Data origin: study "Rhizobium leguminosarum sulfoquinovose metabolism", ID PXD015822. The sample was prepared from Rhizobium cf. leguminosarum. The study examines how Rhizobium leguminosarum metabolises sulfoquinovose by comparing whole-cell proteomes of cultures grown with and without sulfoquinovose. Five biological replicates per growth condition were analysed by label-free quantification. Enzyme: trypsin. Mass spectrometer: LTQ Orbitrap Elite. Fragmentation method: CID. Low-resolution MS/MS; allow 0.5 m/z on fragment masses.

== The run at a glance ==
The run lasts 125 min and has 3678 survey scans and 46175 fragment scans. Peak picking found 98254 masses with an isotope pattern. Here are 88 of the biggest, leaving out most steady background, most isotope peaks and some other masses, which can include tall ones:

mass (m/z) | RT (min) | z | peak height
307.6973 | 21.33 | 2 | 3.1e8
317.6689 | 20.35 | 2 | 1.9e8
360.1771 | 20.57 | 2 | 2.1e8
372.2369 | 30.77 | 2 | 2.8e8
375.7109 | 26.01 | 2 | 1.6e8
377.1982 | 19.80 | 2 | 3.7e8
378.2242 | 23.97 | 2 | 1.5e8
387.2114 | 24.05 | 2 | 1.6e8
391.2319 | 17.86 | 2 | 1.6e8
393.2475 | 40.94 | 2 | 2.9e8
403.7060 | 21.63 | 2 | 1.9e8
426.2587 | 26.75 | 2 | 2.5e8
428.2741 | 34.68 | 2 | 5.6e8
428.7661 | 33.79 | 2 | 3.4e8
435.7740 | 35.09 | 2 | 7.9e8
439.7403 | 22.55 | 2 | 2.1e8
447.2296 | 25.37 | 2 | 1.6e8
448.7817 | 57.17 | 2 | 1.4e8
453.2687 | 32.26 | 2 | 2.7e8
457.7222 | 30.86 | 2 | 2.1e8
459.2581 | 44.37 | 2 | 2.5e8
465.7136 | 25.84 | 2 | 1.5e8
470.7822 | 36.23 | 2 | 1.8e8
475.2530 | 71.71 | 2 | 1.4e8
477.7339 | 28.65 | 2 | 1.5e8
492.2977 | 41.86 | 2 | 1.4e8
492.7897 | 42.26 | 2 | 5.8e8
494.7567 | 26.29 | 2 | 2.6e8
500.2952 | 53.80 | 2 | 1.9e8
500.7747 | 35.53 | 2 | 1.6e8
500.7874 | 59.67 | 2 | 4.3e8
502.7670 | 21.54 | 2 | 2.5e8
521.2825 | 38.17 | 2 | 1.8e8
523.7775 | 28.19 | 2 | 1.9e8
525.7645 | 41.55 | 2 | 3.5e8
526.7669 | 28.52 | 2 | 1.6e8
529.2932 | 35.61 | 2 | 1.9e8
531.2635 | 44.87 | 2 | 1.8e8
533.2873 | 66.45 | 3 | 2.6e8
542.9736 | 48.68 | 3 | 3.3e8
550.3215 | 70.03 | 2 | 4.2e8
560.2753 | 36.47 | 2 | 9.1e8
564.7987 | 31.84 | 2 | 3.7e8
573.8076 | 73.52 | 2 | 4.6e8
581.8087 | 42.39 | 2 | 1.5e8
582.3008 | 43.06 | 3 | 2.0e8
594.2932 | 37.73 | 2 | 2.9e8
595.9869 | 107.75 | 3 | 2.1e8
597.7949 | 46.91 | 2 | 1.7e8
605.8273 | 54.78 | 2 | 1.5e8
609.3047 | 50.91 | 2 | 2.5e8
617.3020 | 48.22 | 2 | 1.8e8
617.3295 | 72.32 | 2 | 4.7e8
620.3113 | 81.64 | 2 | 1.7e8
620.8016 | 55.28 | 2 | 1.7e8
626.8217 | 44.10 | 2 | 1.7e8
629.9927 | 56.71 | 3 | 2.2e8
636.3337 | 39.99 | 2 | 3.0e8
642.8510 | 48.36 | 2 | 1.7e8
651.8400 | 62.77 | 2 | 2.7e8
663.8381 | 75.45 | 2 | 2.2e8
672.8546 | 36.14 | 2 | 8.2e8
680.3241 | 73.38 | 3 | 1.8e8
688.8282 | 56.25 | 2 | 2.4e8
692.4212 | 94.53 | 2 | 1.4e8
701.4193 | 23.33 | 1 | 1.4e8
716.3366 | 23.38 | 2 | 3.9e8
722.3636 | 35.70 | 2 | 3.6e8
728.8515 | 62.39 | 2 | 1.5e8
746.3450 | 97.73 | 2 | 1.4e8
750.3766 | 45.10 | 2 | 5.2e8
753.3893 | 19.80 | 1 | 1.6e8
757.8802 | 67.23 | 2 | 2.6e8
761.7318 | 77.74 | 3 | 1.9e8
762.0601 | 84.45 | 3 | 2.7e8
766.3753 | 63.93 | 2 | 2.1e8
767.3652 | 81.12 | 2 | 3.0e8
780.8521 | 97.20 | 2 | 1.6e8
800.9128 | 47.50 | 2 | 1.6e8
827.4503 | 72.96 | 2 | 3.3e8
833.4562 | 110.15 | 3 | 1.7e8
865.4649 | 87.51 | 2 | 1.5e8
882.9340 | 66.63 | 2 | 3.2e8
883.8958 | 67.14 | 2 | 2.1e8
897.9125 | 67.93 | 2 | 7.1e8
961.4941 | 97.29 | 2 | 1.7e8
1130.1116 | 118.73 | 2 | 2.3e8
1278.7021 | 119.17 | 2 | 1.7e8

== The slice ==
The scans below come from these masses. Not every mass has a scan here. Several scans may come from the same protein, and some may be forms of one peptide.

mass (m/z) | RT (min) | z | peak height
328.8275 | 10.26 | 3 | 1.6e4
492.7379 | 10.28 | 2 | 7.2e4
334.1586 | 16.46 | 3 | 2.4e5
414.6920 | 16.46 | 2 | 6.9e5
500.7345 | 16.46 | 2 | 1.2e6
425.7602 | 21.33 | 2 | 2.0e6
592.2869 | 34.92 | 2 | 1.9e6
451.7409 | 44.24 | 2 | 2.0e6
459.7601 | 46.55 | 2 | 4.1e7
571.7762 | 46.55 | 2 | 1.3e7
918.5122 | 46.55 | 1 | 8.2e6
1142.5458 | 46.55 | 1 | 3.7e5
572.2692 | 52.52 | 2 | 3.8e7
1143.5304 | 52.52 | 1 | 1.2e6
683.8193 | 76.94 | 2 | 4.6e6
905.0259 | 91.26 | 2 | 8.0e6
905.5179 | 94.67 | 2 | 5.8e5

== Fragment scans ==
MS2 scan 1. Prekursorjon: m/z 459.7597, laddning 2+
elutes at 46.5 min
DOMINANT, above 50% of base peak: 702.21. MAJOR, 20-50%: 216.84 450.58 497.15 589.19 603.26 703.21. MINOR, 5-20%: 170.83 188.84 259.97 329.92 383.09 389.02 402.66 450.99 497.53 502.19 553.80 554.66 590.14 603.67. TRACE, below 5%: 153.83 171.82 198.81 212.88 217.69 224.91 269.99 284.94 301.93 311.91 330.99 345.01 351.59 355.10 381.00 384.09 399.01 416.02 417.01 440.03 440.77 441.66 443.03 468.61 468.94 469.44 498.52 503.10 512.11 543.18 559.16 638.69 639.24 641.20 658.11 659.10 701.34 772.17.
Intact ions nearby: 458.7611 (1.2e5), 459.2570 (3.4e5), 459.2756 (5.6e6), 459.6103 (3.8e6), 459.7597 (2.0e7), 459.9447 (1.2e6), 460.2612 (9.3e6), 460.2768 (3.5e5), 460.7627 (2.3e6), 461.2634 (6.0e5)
Likeliest peptide: SELSIELK
Estimated probability: 99%
Interpreted peaks: {"y2": 259.97, "y3": 389.02, "y4": 502.19, "y5": 589.19, "y6": 702.21, "b2": 216.84, "b3": 329.92, "b4": 417.01, "b6": 659.10, "b5-H2O": 512.11, "b6-H2O": 641.20, "a2": 188.84, "precursor-H2O++": 450.58, "y4 M+1": 503.10, "y5 M+1": 590.14, "y6 M+1": 703.21}

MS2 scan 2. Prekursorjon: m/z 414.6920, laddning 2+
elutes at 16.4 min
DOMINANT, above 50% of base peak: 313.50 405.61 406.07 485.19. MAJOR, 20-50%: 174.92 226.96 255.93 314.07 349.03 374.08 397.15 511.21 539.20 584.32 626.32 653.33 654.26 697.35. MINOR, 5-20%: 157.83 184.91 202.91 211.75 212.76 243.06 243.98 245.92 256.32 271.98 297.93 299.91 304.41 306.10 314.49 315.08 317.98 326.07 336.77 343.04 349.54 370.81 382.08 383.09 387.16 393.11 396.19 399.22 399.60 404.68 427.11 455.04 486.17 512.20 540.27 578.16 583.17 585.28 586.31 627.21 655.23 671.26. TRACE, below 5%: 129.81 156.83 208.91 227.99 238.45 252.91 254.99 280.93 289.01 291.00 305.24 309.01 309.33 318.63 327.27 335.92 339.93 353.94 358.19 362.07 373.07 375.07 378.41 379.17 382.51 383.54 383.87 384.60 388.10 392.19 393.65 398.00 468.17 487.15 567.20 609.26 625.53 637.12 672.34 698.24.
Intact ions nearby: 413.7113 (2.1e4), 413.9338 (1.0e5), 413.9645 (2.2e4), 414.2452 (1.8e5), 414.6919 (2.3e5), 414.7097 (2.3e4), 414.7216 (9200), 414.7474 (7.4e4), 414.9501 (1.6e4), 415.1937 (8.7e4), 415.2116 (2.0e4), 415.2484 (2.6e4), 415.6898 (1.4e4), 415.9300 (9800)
Likeliest peptide: MADHQAR
Estimated probability: 98%
Interpreted peaks: {"y3": 374.08, "y4": 511.21, "y4++": 256.32, "y5": 626.32, "y5++": 313.50, "y6": 697.35, "y6++": 349.03, "b2": 202.91, "b3": 317.98, "b4": 455.04, "b5": 583.17, "y5-NH3": 609.26, "a2 or y1": 174.92, "precursor-H2O++": 405.61, "y3 M+1": 375.07, "y4 M+1": 512.20, "y5 M+1": 627.21, "y6 M+1": 698.24}

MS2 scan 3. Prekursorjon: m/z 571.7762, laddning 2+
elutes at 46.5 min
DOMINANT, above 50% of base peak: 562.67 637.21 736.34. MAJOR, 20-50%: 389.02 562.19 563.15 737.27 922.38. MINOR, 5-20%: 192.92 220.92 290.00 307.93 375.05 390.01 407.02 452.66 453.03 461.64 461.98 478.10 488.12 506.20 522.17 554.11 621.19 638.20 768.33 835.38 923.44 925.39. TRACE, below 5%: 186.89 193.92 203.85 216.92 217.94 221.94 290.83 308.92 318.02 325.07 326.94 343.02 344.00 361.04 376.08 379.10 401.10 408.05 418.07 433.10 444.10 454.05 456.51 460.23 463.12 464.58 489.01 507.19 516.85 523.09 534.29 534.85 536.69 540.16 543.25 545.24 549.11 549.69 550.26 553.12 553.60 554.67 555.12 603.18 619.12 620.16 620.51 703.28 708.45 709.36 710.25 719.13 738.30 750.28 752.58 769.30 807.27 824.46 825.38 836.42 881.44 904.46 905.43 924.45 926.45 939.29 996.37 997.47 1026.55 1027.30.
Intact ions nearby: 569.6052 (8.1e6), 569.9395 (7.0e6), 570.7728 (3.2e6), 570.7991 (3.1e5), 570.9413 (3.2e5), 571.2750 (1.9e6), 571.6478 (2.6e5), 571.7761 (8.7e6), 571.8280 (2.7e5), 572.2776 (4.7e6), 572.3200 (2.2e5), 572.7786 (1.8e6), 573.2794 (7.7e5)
Likeliest peptide: GYSVVDFGNGK
Estimated probability: 99%
Interpreted peaks: {"y3": 318.02, "y4": 375.05, "y5": 522.17, "y6": 637.21, "y7": 736.34, "y8": 835.38, "y9": 922.38, "y9++": 461.64, "b2": 220.92, "b3": 307.93, "b4": 407.02, "b5": 506.20, "b6": 621.19, "b7": 768.33, "b8": 825.38, "b9": 939.29, "b10": 996.37, "y6-H2O": 619.12, "y9-H2O": 904.46, "y9-H2O++": 452.66, "b3-H2O": 290.00, "b4-H2O": 389.02, "b5-H2O": 488.12, "b6-H2O": 603.18, "b7-H2O": 750.28, "b8-H2O": 807.27, "a4": 379.10, "precursor-H2O++": 562.67, "y4 M+1": 376.08, "b4-H2O M+1": 390.01, "b4 M+1": 408.05, "b5-H2O M+1": 489.01, "b5 M+1": 507.19, "y5 M+1": 523.09, "y6 M+1": 638.20, "y7 M+1": 737.27, "b7 M+1": 769.30, "y8 M+1": 836.42, "y9 M+1": 923.44}

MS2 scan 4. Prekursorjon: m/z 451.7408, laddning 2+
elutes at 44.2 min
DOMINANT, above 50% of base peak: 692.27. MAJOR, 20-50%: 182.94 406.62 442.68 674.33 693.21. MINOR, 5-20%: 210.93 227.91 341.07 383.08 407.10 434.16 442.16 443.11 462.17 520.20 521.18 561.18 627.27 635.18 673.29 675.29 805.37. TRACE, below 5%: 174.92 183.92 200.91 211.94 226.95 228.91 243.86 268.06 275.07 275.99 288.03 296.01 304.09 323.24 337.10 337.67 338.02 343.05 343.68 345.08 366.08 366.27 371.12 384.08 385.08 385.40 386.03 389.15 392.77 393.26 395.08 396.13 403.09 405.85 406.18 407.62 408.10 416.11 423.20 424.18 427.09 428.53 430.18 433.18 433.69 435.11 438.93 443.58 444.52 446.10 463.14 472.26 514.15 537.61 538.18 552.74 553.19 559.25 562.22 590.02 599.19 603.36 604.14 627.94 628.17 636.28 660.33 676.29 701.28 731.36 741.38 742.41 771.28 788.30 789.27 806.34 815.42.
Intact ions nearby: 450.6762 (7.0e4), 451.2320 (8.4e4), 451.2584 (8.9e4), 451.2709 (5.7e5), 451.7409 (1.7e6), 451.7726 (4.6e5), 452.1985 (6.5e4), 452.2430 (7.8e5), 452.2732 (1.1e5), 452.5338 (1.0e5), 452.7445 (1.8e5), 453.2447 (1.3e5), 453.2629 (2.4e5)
Likeliest peptide: PLGDMLTR
Estimated probability: 99%
Interpreted peaks: {"y2": 275.99, "y3": 389.15, "y4": 520.20, "y5": 635.18, "y6": 692.27, "y7": 805.37, "b2": 210.93, "b4": 383.08, "b5": 514.15, "b6": 627.27, "y6-H2O": 674.33, "y7-NH3": 788.30, "a2": 182.94, "precursor-H2O++": 442.68, "b4 M+1": 384.08, "y4 M+1": 521.18, "y5 M+1": 636.28, "y6 M+1": 693.21, "y7-NH3 M+1": 789.27, "y7 M+1": 806.34}

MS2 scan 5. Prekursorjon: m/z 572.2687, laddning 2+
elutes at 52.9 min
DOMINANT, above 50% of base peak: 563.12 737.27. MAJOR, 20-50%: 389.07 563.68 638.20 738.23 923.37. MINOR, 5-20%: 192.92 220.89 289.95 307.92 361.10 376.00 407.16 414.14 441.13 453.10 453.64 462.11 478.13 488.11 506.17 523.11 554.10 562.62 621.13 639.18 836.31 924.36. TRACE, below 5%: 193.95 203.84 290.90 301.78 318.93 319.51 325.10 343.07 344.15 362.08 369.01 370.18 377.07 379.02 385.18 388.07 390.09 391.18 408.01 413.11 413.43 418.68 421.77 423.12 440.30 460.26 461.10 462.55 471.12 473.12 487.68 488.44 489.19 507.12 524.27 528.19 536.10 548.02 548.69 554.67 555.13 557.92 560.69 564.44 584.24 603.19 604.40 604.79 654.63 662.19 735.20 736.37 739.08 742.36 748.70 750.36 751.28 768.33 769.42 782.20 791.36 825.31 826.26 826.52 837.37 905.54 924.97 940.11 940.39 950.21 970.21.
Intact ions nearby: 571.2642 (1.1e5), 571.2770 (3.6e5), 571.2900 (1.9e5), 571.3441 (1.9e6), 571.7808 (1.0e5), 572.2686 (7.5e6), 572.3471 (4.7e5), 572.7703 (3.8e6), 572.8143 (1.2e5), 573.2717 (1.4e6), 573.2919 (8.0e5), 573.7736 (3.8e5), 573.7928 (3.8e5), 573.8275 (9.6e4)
Compared with scan 3, this peptide measures about 0.98 Da heavier. The peaks in common include that scan's b2, b4, b5, b7, b8 and y9++.
Likeliest peptide: GYSVVDFGN(deam)GK
Estimated probability: 99%
Interpreted peaks: {"y4": 376.00, "y5": 523.11, "y6": 638.20, "y7": 737.27, "y8": 836.31, "y9": 923.37, "y9++": 462.11, "b2": 220.89, "b4": 407.16, "b5": 506.17, "b7": 768.33, "b8": 825.31, "b9": 940.39, "y9-H2O++": 453.10, "b3-H2O": 289.95, "b4-H2O": 389.07, "b5-H2O": 488.11, "b6-H2O": 603.19, "b7-H2O": 750.36, "a2": 192.92, "precursor-H2O++": 563.12, "y4 M+1": 377.07, "b4 M+1": 408.01, "b5 M+1": 507.12, "y5 M+1": 524.27, "y6 M+1": 639.18, "y7 M+1": 738.23, "b8 M+1": 826.26, "y8 M+1": 837.37, "y9 M+1": 924.36}

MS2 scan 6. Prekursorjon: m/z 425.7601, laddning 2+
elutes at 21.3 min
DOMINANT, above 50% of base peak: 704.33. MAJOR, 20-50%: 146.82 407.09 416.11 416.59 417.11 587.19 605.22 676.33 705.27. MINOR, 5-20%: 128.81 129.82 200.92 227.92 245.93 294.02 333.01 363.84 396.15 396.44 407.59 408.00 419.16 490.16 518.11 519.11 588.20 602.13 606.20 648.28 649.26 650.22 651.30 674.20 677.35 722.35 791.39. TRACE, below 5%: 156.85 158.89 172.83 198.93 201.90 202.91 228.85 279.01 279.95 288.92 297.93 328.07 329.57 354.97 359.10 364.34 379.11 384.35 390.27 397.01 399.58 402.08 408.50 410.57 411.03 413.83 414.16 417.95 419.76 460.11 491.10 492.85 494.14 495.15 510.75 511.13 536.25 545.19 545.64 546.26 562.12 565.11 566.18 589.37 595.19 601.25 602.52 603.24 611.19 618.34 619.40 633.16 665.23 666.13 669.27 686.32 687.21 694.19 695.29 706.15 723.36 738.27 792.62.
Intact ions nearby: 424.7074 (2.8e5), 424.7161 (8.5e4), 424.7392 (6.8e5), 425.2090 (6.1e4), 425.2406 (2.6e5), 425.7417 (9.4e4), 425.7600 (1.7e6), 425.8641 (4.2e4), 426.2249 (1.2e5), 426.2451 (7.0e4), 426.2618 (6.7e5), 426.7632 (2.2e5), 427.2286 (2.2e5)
Likeliest peptide: RVYVSVK
Estimated probability: 98%
Interpreted peaks: {"y1": 146.82, "y2": 245.93, "y3": 333.01, "y5": 595.19, "y6": 694.19, "b3": 419.16, "b4": 518.11, "b5": 605.22, "b6": 704.33, "y1-NH3": 129.82, "b3-NH3": 402.08, "b5-H2O": 587.19, "b6-H2O": 686.32, "a1 or y1-H2O": 128.81, "a6 or y6-H2O": 676.33, "precursor-H2O++": 416.59, "b4 M+1": 519.11, "b5 M+1": 606.20, "b6 M+1": 705.27}

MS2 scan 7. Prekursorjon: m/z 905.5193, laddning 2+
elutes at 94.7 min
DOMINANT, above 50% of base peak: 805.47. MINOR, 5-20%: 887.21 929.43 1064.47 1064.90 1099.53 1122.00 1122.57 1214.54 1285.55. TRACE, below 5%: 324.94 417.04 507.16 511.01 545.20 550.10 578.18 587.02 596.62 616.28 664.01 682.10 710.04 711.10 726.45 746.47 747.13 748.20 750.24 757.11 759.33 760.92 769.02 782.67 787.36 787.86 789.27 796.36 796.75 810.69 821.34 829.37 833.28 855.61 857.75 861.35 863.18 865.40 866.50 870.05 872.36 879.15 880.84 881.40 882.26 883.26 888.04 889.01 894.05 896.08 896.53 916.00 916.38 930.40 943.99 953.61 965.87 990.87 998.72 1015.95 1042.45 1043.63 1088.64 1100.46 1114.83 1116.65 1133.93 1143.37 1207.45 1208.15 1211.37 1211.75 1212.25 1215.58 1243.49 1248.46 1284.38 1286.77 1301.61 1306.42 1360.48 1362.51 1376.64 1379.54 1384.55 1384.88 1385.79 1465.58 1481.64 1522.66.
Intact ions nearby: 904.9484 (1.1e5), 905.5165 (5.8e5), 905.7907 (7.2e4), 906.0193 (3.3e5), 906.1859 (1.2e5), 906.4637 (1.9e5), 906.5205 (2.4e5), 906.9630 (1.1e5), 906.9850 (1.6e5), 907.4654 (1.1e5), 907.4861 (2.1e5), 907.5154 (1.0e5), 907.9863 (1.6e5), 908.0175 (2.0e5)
Likeliest peptide: SIPQVAN(deam)GLGITILSTPK
Estimated probability: 98%
Interpreted peaks: {"y5": 545.20, "y7": 759.33, "y8": 872.36, "y9": 929.43, "y10": 1042.45, "y11": 1099.53, "y12": 1214.54, "y13": 1285.55, "y14": 1384.55, "y16++": 805.47, "b9": 881.40, "y16-H2O++": 796.36, "b6-H2O": 578.18, "y9 M+1": 930.40, "y10 M+1": 1043.63, "y11 M+1": 1100.46, "y12 M+1": 1215.58}

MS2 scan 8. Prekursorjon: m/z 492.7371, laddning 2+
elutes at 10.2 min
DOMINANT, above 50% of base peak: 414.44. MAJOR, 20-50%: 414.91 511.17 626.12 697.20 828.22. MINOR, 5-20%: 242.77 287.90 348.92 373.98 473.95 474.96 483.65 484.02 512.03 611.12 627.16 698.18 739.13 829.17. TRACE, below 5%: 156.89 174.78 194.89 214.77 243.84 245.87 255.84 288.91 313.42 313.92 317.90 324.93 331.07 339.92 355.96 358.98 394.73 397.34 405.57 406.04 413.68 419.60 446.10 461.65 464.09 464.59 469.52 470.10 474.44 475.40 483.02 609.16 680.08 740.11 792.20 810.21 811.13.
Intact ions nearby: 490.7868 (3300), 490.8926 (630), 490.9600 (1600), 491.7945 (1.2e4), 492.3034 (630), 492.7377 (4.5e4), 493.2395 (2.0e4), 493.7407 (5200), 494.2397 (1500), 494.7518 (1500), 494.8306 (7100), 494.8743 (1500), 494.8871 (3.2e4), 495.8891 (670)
Relative to scan 2, this peptide measures about 156.09 Da heavier. Shared peaks include scan 2's y3, y4, y5, y5++, y6 and y6++. Shifted by that mass: that scan's b2 to 358.98 (b4 here), b3 to 473.95 (b5 here), b4 to 611.12 (b6 here), b5 to 739.13 (b7 here).
Likeliest peptide: GVMADHQAR
Estimated probability: 99%
Interpreted peaks: {"y2": 245.87, "y3": 373.98, "y4": 511.17, "y5": 626.12, "y5++": 313.42, "y6": 697.20, "y6++": 348.92, "y7": 828.22, "y7++": 414.44, "y8++": 464.09, "b2": 156.89, "b3": 287.90, "b4": 358.98, "b5": 473.95, "b6": 611.12, "b7": 739.13, "precursor-H2O++": 483.65, "y4 M+1": 512.03, "y5 M+1": 627.16, "y6 M+1": 698.18, "b7 M+1": 740.11, "y7 M+1": 829.17}

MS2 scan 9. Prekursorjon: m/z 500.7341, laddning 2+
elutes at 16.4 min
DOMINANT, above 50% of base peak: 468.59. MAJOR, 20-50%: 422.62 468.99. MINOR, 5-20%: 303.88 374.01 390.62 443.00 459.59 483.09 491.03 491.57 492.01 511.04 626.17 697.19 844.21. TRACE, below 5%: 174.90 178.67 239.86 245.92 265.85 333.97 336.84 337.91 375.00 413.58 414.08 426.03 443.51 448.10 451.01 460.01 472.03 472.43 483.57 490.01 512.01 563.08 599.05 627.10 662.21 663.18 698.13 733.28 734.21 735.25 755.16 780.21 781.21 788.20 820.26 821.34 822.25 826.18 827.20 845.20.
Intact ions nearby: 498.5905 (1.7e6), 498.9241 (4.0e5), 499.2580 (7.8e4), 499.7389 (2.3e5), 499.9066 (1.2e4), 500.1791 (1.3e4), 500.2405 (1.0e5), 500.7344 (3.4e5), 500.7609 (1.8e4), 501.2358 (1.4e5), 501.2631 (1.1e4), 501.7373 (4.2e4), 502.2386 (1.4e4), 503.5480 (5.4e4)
Relative to scan 8, the neutral mass is about 15.99 Da heavier. Recurring here: scan 8's y2, y3, y4, y5 and y6. Shifted by that mass: scan 8's b3 to 303.88, b4 to 375.00, b5 to 490.01, b6 to 627.10, y7 to 844.21.
Likeliest peptide: GVM(ox)ADHQAR
Estimated probability: 99%
Interpreted peaks: {"y2": 245.92, "y3": 374.01, "y4": 511.04, "y5": 626.17, "y6": 697.19, "y7": 844.21, "y7++": 422.62, "b3": 303.88, "b4": 375.00, "b5": 490.01, "b6": 627.10, "precursor-H2O++": 491.57, "y4 M+1": 512.01, "y6 M+1": 698.13, "y7 M+1": 845.20}

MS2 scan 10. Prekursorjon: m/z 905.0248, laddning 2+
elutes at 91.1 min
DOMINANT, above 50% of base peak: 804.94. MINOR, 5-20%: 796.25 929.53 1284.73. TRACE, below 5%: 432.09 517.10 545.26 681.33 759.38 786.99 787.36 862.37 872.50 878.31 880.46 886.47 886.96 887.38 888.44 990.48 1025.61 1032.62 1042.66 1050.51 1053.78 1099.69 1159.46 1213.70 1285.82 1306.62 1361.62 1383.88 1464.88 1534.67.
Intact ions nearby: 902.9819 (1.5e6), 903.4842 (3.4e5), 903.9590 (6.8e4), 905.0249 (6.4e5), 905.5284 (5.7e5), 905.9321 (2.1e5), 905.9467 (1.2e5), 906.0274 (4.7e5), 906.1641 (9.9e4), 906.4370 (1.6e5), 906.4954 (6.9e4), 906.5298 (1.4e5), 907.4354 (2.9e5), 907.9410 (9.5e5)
Against scan 7, this peptide measures about 0.99 Da lighter. Recurring here: scan 7's y5, y7, y8, y9 and y11.
Likeliest peptide: SIPQVANGLGITILSTPK
Estimated probability: 99%
Interpreted peaks: {"y5": 545.26, "y7": 759.38, "y8": 872.50, "y9": 929.53, "y11": 1099.69, "y12": 1213.70, "y13": 1284.73, "y14": 1383.88, "y16++": 804.94, "b9": 880.46, "y13 M+1": 1285.82}

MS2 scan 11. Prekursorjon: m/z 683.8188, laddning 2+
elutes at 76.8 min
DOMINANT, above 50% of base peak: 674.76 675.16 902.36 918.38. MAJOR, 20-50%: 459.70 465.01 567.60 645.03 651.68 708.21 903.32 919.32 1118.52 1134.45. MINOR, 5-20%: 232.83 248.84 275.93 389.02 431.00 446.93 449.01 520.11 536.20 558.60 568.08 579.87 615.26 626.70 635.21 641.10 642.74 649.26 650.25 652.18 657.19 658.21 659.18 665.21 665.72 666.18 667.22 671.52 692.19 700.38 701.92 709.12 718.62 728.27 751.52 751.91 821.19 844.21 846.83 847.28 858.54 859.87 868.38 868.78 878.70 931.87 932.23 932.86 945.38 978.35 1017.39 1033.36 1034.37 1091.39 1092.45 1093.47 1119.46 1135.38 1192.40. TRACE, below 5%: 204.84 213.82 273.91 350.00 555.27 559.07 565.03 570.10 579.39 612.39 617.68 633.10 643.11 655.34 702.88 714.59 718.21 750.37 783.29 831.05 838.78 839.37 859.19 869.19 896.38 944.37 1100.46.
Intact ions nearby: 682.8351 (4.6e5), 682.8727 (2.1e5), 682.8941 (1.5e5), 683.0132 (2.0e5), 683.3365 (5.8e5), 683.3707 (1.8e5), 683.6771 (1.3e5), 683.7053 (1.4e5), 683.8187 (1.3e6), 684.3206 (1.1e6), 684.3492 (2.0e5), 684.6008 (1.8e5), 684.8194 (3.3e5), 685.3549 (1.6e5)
Against scan 4, the neutral mass is about 464.16 Da heavier. Recurring here: scan 4's y4, y5 and y6. Moved by the same mass: that scan's b4 to 847.28 (b8 here), b5 to 978.35 (b9 here), b6 to 1091.39 (b10 here).
Likeliest peptide: TM(ox)TDPLGDMLTR
Estimated probability: 70%
Next best: TMTDPLGDM(ox)LTR (prob. 30%)
Localization is not certain.
Interpreted peaks under the best match: {"y4": 520.11, "y5": 635.21, "y6": 692.19, "y8": 902.36, "y9": 1017.39, "y10": 1118.52, "b3": 350.00, "b4": 465.01, "b8": 847.28, "b9": 978.35, "b10": 1091.39, "b11": 1192.40, "y10-H2O": 1100.46, "b6-H2O": 657.19, "precursor-H2O++": 674.76, "b6-H2O M+1": 658.21, "y8 M+1": 903.32, "y10 M+1": 1119.46}

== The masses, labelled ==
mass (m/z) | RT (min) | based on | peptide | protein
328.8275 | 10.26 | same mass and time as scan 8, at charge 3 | GVMADHQAR | rpsH
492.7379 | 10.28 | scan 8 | GVMADHQAR | rpsH
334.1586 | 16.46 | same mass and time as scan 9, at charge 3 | GVM(ox)ADHQAR | rpsH
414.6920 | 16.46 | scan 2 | MADHQAR | rpsH
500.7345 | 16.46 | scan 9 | GVM(ox)ADHQAR | rpsH
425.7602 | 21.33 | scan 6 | RVYVSVK | rpsH
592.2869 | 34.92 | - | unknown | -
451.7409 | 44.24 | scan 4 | PLGDMLTR | rpsH
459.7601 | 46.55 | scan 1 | SELSIELK | rpsH
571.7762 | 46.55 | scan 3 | GYSVVDFGNGK | rpsH
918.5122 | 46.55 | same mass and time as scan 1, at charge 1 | SELSIELK | rpsH
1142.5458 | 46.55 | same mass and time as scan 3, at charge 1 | GYSVVDFGNGK | rpsH
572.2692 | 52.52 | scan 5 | GYSVVDFGN(deam)GK | rpsH
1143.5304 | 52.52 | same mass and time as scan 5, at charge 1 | GYSVVDFGN(deam)GK | rpsH
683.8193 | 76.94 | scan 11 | TM(ox)TDPLGDMLTR (site uncertain) | rpsH
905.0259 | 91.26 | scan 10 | SIPQVANGLGITILSTPK | rpsH
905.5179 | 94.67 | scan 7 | SIPQVAN(deam)GLGITILSTPK | rpsH

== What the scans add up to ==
- Scans 1, 2, 3, 4, 5, 6, 7, 8, 9, 10 and 11: 8 peptides of Small ribosomal subunit protein uS8 (rpsH, B5ZYU9, Rhizobium leguminosarum). These scans cover residues 2-13, 48-66 and 86-119 of its 132 residues.